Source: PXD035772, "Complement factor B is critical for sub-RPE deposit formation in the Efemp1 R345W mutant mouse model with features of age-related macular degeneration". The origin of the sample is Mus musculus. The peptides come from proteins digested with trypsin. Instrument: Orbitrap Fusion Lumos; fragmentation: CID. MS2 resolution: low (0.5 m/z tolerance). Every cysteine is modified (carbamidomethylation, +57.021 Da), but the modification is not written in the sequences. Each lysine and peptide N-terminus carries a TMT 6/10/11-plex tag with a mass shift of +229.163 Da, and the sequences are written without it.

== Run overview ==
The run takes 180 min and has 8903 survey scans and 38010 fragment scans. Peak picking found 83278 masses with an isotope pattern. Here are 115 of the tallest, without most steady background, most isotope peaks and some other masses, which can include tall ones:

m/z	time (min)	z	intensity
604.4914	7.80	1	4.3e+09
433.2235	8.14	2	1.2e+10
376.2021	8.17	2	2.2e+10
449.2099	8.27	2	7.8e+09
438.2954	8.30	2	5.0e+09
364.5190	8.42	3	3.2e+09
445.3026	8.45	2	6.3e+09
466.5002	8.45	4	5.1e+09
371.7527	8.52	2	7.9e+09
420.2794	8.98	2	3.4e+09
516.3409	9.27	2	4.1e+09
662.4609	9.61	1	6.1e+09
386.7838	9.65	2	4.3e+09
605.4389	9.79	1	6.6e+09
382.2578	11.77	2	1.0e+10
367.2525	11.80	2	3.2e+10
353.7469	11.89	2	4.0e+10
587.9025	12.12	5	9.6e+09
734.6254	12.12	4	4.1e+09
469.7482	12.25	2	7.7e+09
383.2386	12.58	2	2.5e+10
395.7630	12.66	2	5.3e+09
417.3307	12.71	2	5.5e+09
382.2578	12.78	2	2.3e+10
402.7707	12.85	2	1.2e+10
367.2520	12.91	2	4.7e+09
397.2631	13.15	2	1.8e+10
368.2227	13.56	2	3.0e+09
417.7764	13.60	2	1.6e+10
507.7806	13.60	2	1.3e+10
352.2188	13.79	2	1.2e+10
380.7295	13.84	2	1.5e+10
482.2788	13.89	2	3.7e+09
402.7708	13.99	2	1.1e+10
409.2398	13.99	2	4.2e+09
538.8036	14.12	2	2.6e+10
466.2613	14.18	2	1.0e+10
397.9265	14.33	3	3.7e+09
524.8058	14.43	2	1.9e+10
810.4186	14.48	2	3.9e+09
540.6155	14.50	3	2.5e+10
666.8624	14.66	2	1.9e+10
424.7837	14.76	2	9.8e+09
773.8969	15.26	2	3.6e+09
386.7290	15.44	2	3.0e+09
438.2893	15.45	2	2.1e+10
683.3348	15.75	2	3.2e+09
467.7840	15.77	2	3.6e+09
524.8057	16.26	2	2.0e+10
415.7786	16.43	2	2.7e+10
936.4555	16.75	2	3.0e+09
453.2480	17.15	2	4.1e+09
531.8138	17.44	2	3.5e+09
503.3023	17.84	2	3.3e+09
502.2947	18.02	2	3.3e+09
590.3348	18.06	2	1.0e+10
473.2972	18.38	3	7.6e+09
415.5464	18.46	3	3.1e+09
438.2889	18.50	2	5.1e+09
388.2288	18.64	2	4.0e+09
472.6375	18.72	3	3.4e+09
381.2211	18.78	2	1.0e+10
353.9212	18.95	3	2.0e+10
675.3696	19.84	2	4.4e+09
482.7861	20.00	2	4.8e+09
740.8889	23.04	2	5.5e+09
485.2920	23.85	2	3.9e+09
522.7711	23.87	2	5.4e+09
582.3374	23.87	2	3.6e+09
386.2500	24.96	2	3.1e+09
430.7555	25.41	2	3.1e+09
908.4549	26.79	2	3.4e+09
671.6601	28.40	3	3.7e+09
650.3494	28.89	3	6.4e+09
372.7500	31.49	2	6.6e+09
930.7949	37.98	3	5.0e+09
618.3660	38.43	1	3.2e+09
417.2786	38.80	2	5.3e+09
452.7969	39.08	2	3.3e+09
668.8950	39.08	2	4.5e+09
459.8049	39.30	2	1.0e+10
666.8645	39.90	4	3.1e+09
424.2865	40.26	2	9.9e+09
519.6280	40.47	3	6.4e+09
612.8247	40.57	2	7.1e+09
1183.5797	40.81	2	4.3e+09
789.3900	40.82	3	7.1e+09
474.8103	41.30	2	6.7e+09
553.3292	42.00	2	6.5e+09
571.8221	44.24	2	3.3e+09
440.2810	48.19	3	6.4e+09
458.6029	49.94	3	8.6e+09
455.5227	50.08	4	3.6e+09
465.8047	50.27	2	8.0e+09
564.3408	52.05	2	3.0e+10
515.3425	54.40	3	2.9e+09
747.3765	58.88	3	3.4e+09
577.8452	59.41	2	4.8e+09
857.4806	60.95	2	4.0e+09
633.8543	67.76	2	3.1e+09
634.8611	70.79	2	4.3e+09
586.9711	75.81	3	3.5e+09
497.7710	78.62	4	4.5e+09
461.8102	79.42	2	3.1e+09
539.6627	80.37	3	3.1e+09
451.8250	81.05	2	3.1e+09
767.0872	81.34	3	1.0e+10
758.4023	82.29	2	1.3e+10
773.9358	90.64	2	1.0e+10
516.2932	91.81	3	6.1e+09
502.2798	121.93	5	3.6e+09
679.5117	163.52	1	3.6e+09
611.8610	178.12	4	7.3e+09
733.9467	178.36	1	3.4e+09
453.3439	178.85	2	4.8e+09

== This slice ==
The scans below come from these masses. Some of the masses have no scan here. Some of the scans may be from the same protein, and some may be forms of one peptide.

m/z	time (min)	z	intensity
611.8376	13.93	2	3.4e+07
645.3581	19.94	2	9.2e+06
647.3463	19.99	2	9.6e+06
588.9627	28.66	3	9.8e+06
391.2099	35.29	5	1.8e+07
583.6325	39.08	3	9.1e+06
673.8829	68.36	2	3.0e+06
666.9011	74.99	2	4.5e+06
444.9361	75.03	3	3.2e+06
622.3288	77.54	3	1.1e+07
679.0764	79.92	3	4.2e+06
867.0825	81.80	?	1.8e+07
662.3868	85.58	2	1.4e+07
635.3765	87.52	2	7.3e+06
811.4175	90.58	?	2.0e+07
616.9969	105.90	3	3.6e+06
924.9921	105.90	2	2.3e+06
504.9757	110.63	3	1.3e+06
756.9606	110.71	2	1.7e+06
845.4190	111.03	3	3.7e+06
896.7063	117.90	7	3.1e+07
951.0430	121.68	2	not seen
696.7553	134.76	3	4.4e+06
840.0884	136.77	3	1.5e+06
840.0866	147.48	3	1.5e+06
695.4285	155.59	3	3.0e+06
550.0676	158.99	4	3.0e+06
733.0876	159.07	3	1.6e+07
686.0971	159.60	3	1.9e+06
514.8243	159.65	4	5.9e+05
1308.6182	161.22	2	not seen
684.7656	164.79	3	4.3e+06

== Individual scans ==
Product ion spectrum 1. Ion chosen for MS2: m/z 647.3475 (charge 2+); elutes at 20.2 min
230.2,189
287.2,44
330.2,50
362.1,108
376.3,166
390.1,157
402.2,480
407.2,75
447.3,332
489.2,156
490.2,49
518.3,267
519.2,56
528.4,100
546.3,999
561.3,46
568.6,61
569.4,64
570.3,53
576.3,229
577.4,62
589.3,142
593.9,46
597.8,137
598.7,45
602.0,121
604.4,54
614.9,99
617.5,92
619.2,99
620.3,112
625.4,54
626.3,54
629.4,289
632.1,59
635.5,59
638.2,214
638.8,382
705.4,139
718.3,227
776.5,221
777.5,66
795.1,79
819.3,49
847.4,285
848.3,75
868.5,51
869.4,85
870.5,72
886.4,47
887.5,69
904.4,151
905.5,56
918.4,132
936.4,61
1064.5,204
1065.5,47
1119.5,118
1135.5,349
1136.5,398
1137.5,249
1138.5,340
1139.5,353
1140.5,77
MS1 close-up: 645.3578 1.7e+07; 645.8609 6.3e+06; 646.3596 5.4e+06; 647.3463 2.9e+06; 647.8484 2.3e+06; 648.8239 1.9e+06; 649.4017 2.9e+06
Peptide call: CQAEEAK, confident
Ions assigned:
447.3,y2
847.4,b5
518.3,b2
576.3,y3
718.3,b4
776.5,y5
638.2,p-18(2+)
376.3,y1
390.1,b1
904.4,y6
589.3,b3
705.4,y4
918.4,b6
362.1,a1
848.3,b5 M+1
887.5,y6-17
777.5,y5 M+1
577.4,y3 M+1
905.5,y6 M+1
519.2,b2 M+1
819.3,a5
886.4,y6-18
561.3,a3

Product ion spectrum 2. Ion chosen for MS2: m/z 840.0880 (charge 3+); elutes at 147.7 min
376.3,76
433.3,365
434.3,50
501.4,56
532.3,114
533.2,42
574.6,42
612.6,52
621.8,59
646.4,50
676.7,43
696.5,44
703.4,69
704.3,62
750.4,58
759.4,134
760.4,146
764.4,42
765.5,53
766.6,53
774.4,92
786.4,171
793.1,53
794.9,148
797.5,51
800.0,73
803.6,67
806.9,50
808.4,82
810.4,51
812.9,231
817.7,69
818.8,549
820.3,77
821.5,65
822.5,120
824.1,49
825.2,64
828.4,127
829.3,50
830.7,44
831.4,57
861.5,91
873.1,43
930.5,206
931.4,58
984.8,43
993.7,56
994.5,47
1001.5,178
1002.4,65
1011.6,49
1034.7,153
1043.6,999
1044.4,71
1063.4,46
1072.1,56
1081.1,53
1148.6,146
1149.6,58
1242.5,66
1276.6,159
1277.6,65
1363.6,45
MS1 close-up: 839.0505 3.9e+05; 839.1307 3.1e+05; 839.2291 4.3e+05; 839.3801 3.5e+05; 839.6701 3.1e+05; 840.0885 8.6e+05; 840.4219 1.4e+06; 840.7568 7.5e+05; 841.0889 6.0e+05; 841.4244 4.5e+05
Peptide call: GLENMGVAFQSM(+15.99)M(+15.99)TGGNVGK, confident
Ions assigned:
1043.6,b18(2+)
433.3,y2
930.5,b7
1001.5,b8
786.4,y13-17(2+) or y13-18(2+)
1276.6,b10
1034.7,b18-18(2+)
794.9,y13(2+)
1148.6,b9
760.4,y6
759.4,y12(2+)
532.3,y3
774.4,b5
861.5,y7
376.3,y1
703.4,y5
1242.5,y10
1002.4,b8 M+1
1277.6,b10 M+1
621.8,y10(2+)
1149.6,b9 M+1
931.4,b7 M+1
831.4,b6
1072.1,b19(2+)
646.4,y4
434.3,y2 M+1
1363.6,b11
873.1,y15(2+)
533.2,y3 M+1

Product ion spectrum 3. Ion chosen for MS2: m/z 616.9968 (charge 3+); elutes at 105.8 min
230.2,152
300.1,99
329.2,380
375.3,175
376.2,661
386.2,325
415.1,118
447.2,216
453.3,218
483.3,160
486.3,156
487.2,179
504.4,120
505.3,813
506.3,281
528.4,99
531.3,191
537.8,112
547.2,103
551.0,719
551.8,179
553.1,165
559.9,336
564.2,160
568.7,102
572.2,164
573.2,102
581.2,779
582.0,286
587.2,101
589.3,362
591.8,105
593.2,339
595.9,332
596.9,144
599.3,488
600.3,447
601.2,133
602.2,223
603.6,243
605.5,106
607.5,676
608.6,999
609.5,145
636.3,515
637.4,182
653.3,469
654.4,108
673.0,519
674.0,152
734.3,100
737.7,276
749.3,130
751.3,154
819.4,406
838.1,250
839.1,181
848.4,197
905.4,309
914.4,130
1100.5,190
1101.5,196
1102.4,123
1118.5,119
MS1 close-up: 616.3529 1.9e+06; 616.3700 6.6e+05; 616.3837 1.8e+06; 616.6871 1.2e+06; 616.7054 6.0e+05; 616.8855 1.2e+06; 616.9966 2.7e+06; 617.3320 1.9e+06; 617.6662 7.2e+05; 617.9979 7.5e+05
Peptide call: GQIEEQGELMEK, confident
Ions assigned:
505.3,y2
551.0,b8(2+)
607.5,b9(2+)
376.2,y1
673.0,b10(2+)
636.3,y3
506.3,y2 M+1
737.7,b11(2+)
1100.5,b8
637.4,y3 M+1
487.2,y2-18
375.3,y4(2+)
486.3,b7(2+)
914.4,b6
749.3,y4
415.1,b2
528.4,b3

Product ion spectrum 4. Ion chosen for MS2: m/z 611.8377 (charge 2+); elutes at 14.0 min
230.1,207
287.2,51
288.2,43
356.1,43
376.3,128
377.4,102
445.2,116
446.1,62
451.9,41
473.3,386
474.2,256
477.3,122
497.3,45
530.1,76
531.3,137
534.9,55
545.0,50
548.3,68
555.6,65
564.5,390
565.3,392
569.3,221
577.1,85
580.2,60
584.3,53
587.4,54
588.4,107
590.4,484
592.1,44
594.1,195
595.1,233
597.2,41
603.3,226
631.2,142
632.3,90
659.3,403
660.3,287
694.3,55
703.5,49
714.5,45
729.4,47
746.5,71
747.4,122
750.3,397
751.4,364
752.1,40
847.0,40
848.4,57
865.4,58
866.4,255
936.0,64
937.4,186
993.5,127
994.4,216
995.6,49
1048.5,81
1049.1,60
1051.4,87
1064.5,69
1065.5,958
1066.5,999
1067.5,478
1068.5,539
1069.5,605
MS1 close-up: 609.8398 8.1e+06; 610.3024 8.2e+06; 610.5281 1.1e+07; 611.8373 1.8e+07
Peptide call: GGEGESTK, confident
Ions assigned:
659.3,b5
750.3,y5
564.5,y3
473.3,b3
376.3,y1
477.3,y2
445.2,a3
530.1,b4
287.2,b1

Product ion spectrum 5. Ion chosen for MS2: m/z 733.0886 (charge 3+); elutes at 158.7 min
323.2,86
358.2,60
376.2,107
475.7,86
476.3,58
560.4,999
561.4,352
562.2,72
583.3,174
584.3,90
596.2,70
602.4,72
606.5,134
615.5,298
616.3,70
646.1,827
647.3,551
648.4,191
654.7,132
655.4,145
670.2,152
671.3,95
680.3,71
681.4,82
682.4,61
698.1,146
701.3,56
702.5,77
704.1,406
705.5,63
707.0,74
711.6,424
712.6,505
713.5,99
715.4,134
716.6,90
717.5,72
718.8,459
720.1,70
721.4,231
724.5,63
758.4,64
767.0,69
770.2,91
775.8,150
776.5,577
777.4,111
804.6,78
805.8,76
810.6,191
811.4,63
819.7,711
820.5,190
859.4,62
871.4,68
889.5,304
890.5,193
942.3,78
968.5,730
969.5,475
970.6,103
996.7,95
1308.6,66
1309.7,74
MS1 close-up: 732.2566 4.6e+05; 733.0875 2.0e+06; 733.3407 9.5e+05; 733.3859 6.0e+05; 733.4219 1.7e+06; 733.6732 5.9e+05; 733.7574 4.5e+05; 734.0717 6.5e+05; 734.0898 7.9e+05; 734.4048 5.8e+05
Peptide call: QPLLESAPGSVLESPSK, confident
Ions assigned:
560.4,y3
646.1,b11-18(2+)
968.5,b7
819.7,b14(2+)
776.5,y5
969.5,b7 M+1
711.6,b12(2+)
561.4,y3 M+1
889.5,y6
615.5,y10(2+)
890.5,y6 M+1
810.6,b5 or b14-18(2+)
775.8,b13(2+)
655.4,b11(2+)
606.5,y10-18(2+)
777.4,y5 M+1
376.2,y1
681.4,b4
702.5,b12-18(2+)
767.0,b13-18(2+)
1308.6,b11
758.4,y5-18
358.2,b1

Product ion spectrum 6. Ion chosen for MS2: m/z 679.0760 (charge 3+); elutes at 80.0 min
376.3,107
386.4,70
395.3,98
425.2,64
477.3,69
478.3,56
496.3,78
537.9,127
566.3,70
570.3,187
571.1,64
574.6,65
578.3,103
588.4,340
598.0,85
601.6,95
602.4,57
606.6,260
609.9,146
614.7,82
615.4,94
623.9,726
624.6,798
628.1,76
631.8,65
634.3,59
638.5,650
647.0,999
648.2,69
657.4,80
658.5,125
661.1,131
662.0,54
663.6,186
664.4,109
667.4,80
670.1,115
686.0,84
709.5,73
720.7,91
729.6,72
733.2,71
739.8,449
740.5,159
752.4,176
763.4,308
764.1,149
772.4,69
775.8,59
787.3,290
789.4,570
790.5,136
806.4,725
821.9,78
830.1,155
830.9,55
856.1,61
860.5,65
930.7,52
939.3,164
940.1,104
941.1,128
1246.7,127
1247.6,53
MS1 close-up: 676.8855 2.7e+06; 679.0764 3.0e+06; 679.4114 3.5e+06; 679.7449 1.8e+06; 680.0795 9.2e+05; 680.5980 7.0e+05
Peptide call: YKPLNTAPNTTK, confident
Ions assigned:
623.9,b7(2+)
789.4,y5
588.4,b6(2+)
663.6,b8-18(2+)
790.5,y5 M+1
537.9,b5(2+)
1246.7,b7
376.3,y1
578.3,y3
395.3,y5(2+)
729.6,b9(2+)
477.3,y2
772.4,y5-17
860.5,y6
1247.6,b7 M+1

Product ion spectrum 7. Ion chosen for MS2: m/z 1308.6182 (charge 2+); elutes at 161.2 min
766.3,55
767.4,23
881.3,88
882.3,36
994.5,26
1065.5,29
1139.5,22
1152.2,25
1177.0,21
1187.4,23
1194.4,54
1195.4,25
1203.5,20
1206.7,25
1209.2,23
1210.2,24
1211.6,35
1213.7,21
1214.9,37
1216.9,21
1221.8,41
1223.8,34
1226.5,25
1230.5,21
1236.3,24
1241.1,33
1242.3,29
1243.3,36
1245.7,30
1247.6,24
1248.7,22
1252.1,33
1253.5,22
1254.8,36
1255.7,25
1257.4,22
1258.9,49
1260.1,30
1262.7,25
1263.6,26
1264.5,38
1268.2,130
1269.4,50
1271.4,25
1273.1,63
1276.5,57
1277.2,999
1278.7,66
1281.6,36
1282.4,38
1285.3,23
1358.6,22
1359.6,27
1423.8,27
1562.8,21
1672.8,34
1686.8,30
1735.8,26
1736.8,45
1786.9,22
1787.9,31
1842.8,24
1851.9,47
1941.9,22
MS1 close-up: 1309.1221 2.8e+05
Peptide call: EEYDDLAESEQFGVVM(+15.99)GTVPR, probable
Ions assigned:
881.3,b5
766.3,b4
1194.4,b8
1281.6,b9
882.3,b5 M+1
1065.5,b7
1263.6,b9-18
1735.8,y16
994.5,b6
1195.4,b8 M+1
1206.7,y11
767.4,b4 M+1
1253.5,a9

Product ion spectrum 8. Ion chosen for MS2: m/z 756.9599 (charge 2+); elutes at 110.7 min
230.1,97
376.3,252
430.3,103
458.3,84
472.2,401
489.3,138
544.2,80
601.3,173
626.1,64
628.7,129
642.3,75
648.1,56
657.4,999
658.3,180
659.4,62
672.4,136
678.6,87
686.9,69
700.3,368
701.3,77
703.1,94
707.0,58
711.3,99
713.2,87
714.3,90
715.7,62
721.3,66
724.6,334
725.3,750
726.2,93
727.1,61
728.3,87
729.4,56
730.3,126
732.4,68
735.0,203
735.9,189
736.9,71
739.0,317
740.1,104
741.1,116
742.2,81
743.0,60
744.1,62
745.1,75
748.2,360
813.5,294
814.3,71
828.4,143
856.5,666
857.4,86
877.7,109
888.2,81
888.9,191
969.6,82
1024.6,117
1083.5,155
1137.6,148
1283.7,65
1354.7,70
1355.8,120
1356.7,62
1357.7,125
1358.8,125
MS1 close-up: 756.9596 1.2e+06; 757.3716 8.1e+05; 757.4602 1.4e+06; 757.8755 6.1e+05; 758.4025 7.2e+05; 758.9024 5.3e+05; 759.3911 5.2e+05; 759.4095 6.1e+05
Peptide call: AENGVGVPAIK, confident
Ions assigned:
657.4,y4
856.5,b7
700.3,b5
748.2,p-18(2+)
813.5,y6
376.3,y1
658.3,y4 M+1
601.3,b4
1083.5,y9
1137.6,b10
828.4,a7
489.3,y2
672.4,a5
1024.6,b9
430.3,b2
857.4,b7 M+1
969.6,y8
544.2,b3
701.3,b5 M+1
814.3,y6 M+1

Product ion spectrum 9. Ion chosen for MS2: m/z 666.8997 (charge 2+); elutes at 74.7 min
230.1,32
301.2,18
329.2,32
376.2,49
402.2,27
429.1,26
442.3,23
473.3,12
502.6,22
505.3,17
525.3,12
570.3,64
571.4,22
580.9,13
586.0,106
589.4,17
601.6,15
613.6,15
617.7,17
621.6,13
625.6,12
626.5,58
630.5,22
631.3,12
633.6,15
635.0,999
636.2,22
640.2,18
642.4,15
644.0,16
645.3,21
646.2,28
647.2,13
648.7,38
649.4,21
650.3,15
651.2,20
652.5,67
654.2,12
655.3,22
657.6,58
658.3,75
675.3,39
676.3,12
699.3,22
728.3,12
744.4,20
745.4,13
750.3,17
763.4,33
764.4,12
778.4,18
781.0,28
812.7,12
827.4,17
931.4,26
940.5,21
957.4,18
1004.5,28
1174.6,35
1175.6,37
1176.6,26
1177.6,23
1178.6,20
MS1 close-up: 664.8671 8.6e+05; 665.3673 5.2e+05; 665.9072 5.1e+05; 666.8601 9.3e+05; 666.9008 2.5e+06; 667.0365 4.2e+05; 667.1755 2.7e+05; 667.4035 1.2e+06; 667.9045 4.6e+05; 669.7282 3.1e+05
Peptide call: VLM(+15.99)SSPPK, confident
Ions assigned:
570.3,y3
376.2,y1
763.4,b5
329.2,b1
1004.5,y7
442.3,b2
940.5,b7-17
764.4,b5 M+1

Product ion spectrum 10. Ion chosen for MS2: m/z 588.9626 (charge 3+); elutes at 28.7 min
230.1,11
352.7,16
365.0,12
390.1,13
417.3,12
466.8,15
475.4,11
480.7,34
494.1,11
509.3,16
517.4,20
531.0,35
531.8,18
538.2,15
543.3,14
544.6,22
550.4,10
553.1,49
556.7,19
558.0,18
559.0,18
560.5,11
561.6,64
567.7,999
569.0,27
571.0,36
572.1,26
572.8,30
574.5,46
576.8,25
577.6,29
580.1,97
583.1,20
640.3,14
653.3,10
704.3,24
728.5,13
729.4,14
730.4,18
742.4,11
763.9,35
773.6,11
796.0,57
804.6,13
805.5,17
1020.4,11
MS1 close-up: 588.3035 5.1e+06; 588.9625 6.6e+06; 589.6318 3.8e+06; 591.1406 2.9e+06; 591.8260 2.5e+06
Peptide call: REGTGTETPM(+15.99)IGDR, confident
Ions assigned:
580.1,b9(2+)
796.0,b13(2+)
571.0,b9-18(2+)
480.7,b7(2+)
704.3,y6
583.1,p-18(3+)

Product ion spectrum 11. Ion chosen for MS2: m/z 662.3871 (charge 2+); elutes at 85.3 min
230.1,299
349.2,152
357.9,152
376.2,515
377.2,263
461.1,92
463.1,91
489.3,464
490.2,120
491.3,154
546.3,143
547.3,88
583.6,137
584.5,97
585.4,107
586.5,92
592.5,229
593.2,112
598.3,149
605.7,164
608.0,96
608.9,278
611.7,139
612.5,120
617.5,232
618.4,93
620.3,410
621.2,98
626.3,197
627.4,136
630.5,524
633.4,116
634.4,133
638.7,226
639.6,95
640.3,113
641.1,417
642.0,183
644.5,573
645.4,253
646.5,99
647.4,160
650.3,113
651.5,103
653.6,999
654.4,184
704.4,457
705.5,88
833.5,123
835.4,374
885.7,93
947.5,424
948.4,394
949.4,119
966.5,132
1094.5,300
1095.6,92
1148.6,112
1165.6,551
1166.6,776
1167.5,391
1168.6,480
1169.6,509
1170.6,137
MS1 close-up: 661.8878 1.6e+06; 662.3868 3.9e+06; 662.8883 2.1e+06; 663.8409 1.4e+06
Peptide call: FNESQIK, confident
Ions assigned:
653.6,p-18(2+)
376.2,y1
489.3,y2
704.4,y4
947.5,y6
620.3,b3
835.4,b5
377.2,b1
617.5,y3
491.3,b2
349.2,a1
833.5,y5
490.2,y2 M+1
621.2,b3 M+1
618.4,y3 M+1
705.5,y4 M+1

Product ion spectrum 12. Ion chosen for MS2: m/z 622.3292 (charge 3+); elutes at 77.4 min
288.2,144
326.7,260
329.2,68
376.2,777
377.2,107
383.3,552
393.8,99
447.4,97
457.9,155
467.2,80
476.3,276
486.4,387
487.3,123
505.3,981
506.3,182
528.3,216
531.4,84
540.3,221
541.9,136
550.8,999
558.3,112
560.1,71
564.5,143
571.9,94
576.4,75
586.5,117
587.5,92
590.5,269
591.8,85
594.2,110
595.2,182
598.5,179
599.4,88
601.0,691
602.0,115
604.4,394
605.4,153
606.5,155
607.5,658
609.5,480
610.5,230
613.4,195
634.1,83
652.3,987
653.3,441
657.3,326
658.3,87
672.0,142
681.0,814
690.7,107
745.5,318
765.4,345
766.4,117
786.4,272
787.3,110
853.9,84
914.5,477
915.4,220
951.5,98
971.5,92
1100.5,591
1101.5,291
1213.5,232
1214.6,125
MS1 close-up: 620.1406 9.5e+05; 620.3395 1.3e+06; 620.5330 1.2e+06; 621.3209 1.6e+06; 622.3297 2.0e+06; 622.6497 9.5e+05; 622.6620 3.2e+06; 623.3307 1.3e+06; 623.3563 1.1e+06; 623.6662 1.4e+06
Relative to scan 3, the neutral mass is about 16.00 Da heavier. The peaks in common include that scan's b3, b6, b7(2+), b8, b8(2+), b9(2+), y1 and y2. Moved by the same mass, divided by the ion's charge: scan 3's b10(2+) to 681.0, b11(2+) to 745.5, y3 to 652.3, y4 to 765.4, y4(2+) to 383.3.
Peptide call: GQIEEQGELM(+15.99)EK, confident
Ions assigned:
550.8,b8(2+)
652.3,y3
505.3,y2
681.0,b10(2+)
376.2,y1
607.5,b9(2+)
1100.5,b8
383.3,y4(2+)
914.5,b6
653.3,y3 M+1
486.4,b7(2+)
765.4,y4
657.3,b4
745.5,b11(2+)
1101.5,b8 M+1
476.3,y6(2+)
786.4,b5
326.7,y3(2+)
1213.5,b9
540.3,y7(2+)
915.4,b6 M+1
528.3,b3
506.3,y2 M+1
598.5,b9-18(2+)
457.9,b6(2+)
672.0,b10-18(2+)
541.9,b8-18(2+)
1214.6,b9 M+1
766.4,y4 M+1
787.3,b5 M+1
377.2,y1 M+1
951.5,y6
971.5,b7
658.3,b4 M+1
531.4,y7-18(2+)
467.2,y6-18(2+)
329.2,b4(2+)

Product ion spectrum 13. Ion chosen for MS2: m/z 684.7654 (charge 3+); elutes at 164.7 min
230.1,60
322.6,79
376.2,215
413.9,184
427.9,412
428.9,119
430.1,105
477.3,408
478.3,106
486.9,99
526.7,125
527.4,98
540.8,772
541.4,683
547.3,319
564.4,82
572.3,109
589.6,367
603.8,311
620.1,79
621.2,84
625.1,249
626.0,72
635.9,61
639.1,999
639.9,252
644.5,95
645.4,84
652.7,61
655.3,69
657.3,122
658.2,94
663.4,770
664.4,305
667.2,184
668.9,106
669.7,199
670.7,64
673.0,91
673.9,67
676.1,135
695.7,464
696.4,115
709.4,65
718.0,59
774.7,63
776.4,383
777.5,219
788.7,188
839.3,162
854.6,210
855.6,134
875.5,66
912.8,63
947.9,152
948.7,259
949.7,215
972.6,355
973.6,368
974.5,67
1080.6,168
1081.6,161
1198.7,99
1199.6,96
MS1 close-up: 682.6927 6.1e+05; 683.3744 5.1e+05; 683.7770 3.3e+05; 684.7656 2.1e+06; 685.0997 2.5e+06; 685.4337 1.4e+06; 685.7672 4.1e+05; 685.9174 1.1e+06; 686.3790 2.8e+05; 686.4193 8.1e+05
Peptide call: GKPLPEPVLWTK, confident
Ions assigned:
639.1,b8(2+)
540.8,b6(2+)
663.4,y3
695.7,b9(2+)
427.9,b4(2+)
477.3,y2
776.4,y4
589.6,b7(2+) or y11(3+)
972.6,y6
664.4,y3 M+1
777.5,y4 M+1
376.2,y1
854.6,b4
788.7,b10(2+)
1080.6,b6
839.3,b11(2+)
855.6,b4 M+1
478.3,y2 M+1
486.9,y6(2+)
1198.7,y8
644.5,b2
322.6,b2(2+)
875.5,y5

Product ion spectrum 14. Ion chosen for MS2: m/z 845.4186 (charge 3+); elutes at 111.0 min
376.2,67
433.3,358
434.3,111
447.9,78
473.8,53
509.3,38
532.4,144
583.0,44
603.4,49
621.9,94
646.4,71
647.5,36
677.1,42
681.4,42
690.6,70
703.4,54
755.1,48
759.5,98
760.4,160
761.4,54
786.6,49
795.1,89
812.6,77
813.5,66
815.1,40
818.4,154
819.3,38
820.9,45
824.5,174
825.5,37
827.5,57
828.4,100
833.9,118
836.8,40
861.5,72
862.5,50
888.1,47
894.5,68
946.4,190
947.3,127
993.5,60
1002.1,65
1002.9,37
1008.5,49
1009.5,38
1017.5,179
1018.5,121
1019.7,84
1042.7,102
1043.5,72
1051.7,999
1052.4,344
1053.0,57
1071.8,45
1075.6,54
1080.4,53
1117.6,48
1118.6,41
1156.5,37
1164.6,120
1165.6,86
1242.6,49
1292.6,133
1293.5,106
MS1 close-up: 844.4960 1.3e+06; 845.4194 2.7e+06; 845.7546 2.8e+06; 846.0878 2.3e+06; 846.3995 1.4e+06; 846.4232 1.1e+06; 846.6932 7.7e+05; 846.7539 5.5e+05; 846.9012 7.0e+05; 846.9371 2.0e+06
Peptide call: GLENM(+15.99)GVAFQSM(+31.99)MTGGNVGK, possible; alternatively GLENM(+15.99)GVAFQSMM(+31.99)TGGNVGK, possible
The doubt is over which residue is modified.
Ions assigned (first sequence):
1051.7,b18(2+)
433.3,y2
946.4,b7 or y16(2+)
1017.5,b8
760.4,y6
532.4,y3
1292.6,b10
1018.5,b8 M+1
1164.6,b9
434.3,y2 M+1
1293.5,b10 M+1
1042.7,b18-18(2+)
828.4,b13-18(2+)
759.5,y12(2+)
621.9,y10(2+)
795.1,y13(2+)
1165.6,b9 M+1
861.5,y7
646.4,y4
376.2,y1
1002.1,b17(2+)
703.4,y5
761.4,y6 M+1
862.5,y7 M+1
1242.6,y10
647.5,y4 M+1

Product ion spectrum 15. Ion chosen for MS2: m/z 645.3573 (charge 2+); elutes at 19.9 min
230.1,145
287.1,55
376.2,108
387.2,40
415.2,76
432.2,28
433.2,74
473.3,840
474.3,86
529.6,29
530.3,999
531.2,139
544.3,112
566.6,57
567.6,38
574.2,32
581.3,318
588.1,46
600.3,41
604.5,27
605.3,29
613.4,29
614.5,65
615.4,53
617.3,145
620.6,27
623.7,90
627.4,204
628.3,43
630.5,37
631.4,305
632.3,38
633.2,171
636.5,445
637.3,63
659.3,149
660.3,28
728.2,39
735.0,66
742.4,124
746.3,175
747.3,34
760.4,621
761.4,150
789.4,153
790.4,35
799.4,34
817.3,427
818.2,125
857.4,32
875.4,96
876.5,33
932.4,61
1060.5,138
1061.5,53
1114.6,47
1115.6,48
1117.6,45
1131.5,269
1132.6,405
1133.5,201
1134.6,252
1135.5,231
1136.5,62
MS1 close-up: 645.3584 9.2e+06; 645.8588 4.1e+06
Peptide call: GQDESAPK, confident
Ions assigned:
530.3,b3
473.3,y2
760.4,y5
636.5,p-18(2+)
817.3,b6
631.4,y4
746.3,b5
789.4,a6
761.4,y5 M+1
659.3,b4
531.2,b3 M+1
818.2,b6 M+1
742.4,y5-18
544.3,y3
376.2,y1
875.4,y6
474.3,y2 M+1
415.2,b2
287.1,b1
387.2,a2
728.2,b5-18
632.3,y4 M+1
799.4,b6-18
747.3,b5 M+1
876.5,y6 M+1
857.4,y6-18
613.4,y4-18
660.3,b4 M+1

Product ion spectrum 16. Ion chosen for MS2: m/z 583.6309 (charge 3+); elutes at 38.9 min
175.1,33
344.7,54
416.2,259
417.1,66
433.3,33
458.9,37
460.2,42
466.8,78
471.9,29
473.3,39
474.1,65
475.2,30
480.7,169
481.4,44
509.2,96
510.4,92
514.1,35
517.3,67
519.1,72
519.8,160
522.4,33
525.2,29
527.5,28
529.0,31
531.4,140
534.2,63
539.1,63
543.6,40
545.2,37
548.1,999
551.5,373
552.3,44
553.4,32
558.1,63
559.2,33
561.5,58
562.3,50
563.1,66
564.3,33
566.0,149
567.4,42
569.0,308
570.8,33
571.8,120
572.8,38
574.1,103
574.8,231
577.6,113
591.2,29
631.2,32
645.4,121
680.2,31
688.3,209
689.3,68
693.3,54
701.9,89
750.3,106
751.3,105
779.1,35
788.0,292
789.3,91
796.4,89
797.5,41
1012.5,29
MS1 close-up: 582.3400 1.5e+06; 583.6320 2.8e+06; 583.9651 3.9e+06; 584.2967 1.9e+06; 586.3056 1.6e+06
Against scan 10, the neutral mass is about 16.00 Da lighter. Shared peaks include that scan's b7(2+). Shifted by that mass, divided by the ion's charge: scan 10's b13(2+) to 788.0, y6 to 688.3.
Peptide call: REGTGTETPMIGDR, confident
Ions assigned:
788.0,b13(2+)
416.2,b6(2+)
688.3,y6
480.7,b7(2+)
531.4,b8(2+)
645.4,b10(2+)
577.6,p-18(3+)
574.1,y5-17
789.3,y7
701.9,b11(2+)
689.3,y6 M+1
460.2,y4
175.1,y1
591.2,y5

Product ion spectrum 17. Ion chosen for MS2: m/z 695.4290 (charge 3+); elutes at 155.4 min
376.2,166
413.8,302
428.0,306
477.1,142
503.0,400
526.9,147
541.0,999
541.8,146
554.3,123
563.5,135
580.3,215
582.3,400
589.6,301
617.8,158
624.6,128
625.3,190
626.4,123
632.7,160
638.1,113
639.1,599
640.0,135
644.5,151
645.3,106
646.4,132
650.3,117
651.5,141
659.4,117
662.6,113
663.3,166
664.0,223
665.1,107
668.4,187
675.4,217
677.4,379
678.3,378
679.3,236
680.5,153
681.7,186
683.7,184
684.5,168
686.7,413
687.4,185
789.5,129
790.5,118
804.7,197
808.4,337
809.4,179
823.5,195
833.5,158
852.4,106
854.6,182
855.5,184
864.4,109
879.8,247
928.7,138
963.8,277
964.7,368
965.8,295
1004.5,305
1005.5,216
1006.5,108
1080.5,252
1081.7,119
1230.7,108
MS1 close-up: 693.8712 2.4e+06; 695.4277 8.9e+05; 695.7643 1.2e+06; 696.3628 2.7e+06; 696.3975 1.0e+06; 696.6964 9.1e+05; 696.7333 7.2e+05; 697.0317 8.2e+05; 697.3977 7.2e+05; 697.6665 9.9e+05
Peptide call: GKPLPEPVLW(+31.99)TK, possible
Ions assigned:
541.0,b6(2+)
639.1,b8(2+)
503.0,y6(2+)
808.4,y4
428.0,b4(2+)
1004.5,y6
589.6,b7(2+)
1080.5,b6
1005.5,y6 M+1
804.7,b10(2+)
854.6,b4
809.4,y4 M+1
376.2,y1
644.5,b2
477.1,y2
1081.7,b6 M+1
1230.7,y8

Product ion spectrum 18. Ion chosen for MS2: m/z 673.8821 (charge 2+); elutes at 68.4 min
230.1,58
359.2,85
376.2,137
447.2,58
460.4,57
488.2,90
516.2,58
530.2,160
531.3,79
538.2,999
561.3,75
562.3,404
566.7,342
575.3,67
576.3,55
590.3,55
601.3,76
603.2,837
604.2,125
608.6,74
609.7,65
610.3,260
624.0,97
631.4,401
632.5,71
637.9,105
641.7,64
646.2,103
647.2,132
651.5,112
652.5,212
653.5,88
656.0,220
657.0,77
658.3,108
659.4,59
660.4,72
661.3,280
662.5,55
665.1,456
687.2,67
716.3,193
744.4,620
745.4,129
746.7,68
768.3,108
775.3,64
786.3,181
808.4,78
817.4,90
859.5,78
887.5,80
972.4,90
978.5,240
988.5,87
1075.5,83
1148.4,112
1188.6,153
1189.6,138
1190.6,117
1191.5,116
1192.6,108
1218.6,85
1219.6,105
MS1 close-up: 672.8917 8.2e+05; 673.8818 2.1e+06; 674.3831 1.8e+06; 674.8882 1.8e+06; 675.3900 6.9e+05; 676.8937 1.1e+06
Peptide call: EEDLPSAK, confident
Ions assigned:
603.2,b3
744.4,y5
665.1,p-18(2+)
631.4,y4
716.3,b4
376.2,y1
745.4,y5 M+1
604.2,b3 M+1
488.2,b2
988.5,y7
359.2,b1
859.5,y6
632.5,y4 M+1
575.3,a3
447.2,y2
460.4,a2

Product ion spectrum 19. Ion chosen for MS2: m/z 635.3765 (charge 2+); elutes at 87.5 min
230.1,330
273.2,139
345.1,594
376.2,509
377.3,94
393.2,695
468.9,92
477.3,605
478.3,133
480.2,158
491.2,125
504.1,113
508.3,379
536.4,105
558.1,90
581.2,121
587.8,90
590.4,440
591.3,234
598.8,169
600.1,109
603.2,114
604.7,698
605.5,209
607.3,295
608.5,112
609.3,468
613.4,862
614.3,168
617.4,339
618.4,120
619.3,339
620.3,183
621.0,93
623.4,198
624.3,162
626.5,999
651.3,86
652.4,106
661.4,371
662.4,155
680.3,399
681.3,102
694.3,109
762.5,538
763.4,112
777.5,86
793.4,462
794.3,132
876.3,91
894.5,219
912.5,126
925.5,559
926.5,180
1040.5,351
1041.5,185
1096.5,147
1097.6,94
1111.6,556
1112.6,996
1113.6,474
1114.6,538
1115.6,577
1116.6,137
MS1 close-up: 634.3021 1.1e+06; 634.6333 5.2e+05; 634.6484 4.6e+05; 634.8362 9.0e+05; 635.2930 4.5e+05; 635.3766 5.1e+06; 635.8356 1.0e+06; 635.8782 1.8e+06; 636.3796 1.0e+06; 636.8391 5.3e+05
Peptide call: DYTALTK, confident
Ions assigned:
626.5,p-18(2+)
477.3,y2
345.1,b1
925.5,y6
762.5,y5
376.2,y1
609.3,b3
793.4,b5
590.4,y3
680.3,b4
508.3,b2
661.4,y4
894.5,b6
926.5,y6 M+1
480.2,a2
662.4,y4 M+1
478.3,y2 M+1
794.3,b5 M+1
763.4,y5 M+1
681.3,b4 M+1
377.3,y1 M+1

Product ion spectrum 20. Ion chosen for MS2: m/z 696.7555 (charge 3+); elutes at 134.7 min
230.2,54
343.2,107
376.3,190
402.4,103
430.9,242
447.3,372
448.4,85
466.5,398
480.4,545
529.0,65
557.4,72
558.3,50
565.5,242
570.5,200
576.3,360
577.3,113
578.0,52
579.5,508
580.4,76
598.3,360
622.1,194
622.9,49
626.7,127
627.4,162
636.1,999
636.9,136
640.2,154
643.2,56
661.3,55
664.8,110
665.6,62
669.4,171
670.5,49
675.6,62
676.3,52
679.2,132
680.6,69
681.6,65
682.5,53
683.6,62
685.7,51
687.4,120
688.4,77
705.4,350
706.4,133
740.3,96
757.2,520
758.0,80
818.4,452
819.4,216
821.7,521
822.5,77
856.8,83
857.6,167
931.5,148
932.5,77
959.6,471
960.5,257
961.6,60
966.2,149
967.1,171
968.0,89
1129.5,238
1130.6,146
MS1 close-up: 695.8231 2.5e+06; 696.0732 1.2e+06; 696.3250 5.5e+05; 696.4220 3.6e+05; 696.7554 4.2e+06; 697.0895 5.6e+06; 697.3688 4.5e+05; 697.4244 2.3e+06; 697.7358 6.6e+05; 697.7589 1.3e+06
Peptide call: KSEGVPTILEEAK, confident
Ions assigned:
636.1,b8(2+)
480.4,b5(2+)
821.7,b11(2+)
757.2,b10(2+)
579.5,b7(2+)
959.6,b5
818.4,y5
466.5,y6(2+)
447.3,y2
576.3,y3
705.4,y4
960.5,b5 M+1
565.5,y8(2+)
430.9,b4(2+)
1129.5,y8
819.4,y5 M+1
570.5,b7-18(2+)
376.3,y1
931.5,y6
1130.6,y8 M+1
706.4,y4 M+1
687.4,y4-18
577.3,y3 M+1
402.4,b3(2+)
448.4,y2 M+1
932.5,y6 M+1
529.0,b6(2+)
643.2,y10(2+)

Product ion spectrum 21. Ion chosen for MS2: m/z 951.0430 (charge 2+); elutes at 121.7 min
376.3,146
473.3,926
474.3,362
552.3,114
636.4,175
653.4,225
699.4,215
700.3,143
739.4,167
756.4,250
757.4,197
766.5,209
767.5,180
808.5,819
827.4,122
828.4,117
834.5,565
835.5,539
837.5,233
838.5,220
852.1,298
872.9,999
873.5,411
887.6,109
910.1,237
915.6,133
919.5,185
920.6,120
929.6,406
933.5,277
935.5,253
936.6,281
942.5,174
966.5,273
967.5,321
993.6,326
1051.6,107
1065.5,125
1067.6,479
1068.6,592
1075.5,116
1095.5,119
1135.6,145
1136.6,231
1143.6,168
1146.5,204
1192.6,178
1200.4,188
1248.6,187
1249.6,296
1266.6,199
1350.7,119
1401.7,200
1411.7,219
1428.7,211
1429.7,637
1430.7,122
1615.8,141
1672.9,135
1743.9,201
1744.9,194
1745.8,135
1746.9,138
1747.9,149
Peptide call: GPPATLAETPTYPK, confident
Ions assigned:
473.3,y2
834.5,y5
1067.6,b9
474.3,y2 M+1
966.5,b8
935.5,y6
837.5,b7
1136.6,a10
653.4,b5
1428.7,b12
766.5,b6
1248.6,y9
636.4,y3
376.3,y1
1135.6,y8
552.3,b4

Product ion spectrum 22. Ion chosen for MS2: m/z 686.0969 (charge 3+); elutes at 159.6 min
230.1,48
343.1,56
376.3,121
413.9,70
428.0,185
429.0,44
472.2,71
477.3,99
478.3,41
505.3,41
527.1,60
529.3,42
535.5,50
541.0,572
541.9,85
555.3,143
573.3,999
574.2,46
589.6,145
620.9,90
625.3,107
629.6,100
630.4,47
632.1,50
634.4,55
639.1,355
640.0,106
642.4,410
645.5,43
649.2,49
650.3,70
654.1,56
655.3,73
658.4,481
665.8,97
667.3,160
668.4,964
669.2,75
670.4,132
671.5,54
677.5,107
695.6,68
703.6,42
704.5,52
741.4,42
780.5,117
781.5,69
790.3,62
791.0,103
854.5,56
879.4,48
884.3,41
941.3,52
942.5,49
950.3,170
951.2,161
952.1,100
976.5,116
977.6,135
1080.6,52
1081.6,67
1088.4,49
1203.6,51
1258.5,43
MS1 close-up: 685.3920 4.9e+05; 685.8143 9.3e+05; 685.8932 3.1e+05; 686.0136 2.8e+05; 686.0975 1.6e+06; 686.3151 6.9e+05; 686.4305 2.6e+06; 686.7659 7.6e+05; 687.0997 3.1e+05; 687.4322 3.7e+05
Relative to scan 13, the neutral mass is about 3.99 Da heavier. The peaks in common include scan 13's b4, b4(2+), b6, b6(2+), b8(2+), b9(2+), y1 and y2. Moved by the same mass: scan 13's y3 to 667.3, y4 to 780.5, y5 to 879.4, y6 to 976.5.
Peptide call: GKPLPEPVLW(+3.99)TK, probable
Ions assigned:
541.0,b6(2+)
658.4,y9(2+)
639.1,b8(2+)
428.0,b4(2+)
667.3,y3
589.6,b7(2+)
376.3,y1
780.5,y4
976.5,y6
477.3,y2
650.3,y3-17
695.6,b9(2+)
854.5,b4
1080.6,b6
879.4,y5
741.4,b3
478.3,y2 M+1

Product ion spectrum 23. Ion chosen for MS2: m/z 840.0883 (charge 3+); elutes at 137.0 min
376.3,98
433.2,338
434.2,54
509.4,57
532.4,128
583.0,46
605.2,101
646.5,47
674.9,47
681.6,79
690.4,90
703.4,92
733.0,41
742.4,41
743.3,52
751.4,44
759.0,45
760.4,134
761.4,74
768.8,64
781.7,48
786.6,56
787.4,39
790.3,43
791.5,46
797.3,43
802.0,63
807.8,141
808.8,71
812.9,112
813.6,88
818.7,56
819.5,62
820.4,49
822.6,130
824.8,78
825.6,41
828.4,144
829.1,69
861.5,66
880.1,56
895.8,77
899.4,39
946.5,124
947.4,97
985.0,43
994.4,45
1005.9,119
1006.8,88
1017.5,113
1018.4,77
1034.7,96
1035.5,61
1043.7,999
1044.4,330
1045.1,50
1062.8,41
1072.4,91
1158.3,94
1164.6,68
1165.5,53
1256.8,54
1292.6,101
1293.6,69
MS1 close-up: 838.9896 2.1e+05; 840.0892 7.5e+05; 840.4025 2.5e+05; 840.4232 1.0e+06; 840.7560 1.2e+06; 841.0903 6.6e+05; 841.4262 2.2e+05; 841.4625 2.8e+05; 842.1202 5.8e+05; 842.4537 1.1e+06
Same precursor as scan 2, but 11 min earlier. A modification may sit on another residue here, which would move the fragments between the two sites. Shared peaks include scan 2's b19(2+), y1, y2, y3, y4, y5, y6 and y7.
Peptide call: GLENM(+15.99)GVAFQSM(+15.99)MTGGNVGK, possible; alternatively GLENM(+15.99)GVAFQSMM(+15.99)TGGNVGK, possible
The doubt is over which residue is modified.
Ions assigned (first sequence):
1043.7,b18(2+)
433.2,y2
760.4,y6
532.4,y3
946.5,b7
1017.5,b8
1292.6,b10
376.3,y1
1034.7,b18-18(2+)
703.4,y5
1072.4,b19(2+)
690.4,b11(2+)
1018.4,b8 M+1
761.4,y6 M+1
1293.6,b10 M+1
1164.6,b9
861.5,y7
880.1,b14(2+)
434.2,y2 M+1
1165.5,b9 M+1
646.5,y4
751.4,y12(2+)
985.0,b17-18(2+)
790.3,b5
899.4,b15-18(2+)

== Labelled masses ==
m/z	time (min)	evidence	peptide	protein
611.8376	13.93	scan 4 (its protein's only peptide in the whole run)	GGEGESTK	Crybg1 (rests on one peptide)
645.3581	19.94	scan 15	GQDESAPK	Sec23ip
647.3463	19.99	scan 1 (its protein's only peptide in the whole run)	CQAEEAK	Smchd1 (rests on one peptide)
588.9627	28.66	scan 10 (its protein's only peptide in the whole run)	REGTGTETPM(+15.99)IGDR	Fkbp4 (rests on one peptide)
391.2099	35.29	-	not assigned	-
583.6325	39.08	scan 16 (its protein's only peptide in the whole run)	REGTGTETPMIGDR	Fkbp4 (rests on one peptide)
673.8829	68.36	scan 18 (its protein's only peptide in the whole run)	EEDLPSAK	Erlec1 (rests on one peptide)
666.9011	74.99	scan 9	VLM(+15.99)SSPPK	Naca
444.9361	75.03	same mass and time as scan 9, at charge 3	VLM(+15.99)SSPPK	Naca
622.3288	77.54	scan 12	GQIEEQGELM(+15.99)EK	Prpf6
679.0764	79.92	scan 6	YKPLNTAPNTTK	Ppp1r10
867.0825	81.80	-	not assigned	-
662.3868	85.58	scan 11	FNESQIK	Arhgap5
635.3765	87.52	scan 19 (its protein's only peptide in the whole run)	DYTALTK	Atrx (rests on one peptide)
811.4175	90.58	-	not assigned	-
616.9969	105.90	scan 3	GQIEEQGELMEK	Prpf6
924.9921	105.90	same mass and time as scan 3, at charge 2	GQIEEQGELMEK	Prpf6
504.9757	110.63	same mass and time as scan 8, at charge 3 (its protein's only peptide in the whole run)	AENGVGVPAIK	Mdga1 (rests on one peptide)
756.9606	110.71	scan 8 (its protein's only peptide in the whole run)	AENGVGVPAIK	Mdga1 (rests on one peptide)
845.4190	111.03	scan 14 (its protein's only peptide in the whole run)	GLENM(+15.99)GVAFQSM(+31.99)MTGGNVGK (site uncertain)	Ptgr2 (rests on one peptide)
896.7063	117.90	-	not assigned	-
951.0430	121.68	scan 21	GPPATLAETPTYPK	Naca
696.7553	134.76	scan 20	KSEGVPTILEEAK	Diaph1
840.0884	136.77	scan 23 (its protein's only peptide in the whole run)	GLENM(+15.99)GVAFQSM(+15.99)MTGGNVGK (site uncertain)	Ptgr2 (rests on one peptide)
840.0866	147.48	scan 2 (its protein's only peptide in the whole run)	GLENMGVAFQSM(+15.99)M(+15.99)TGGNVGK	Ptgr2 (rests on one peptide)
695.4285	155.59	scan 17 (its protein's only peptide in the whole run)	GKPLPEPVLW(+31.99)TK (only a guess)	Cadm2, if the peptide is right (rests on one peptide)
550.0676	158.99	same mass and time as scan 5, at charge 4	QPLLESAPGSVLESPSK	Naca
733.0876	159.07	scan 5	QPLLESAPGSVLESPSK	Naca
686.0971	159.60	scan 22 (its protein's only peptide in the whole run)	GKPLPEPVLW(+3.99)TK	Cadm2 (rests on one peptide)
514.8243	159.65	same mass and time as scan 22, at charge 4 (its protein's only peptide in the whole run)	GKPLPEPVLW(+3.99)TK	Cadm2 (rests on one peptide)
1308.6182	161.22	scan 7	EEYDDLAESEQFGVVM(+15.99)GTVPR	Diaph1
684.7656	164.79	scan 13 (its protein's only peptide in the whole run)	GKPLPEPVLWTK	Cadm2 (rests on one peptide)

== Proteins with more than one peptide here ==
- Scans 5, 9 and 21: 3 peptides of Nascent polypeptide-associated complex subunit alpha, muscle-specific form (Naca, P70670). These scans cover residues 968-981, 1711-1718 and 1923-1939 of its 2187 residues.
- Scans 7 and 20: 2 peptides of Protein diaphanous homolog 1 (Diaph1, O08808). These scans cover residues 895-915 and 1236-1248 of its 1255 residues.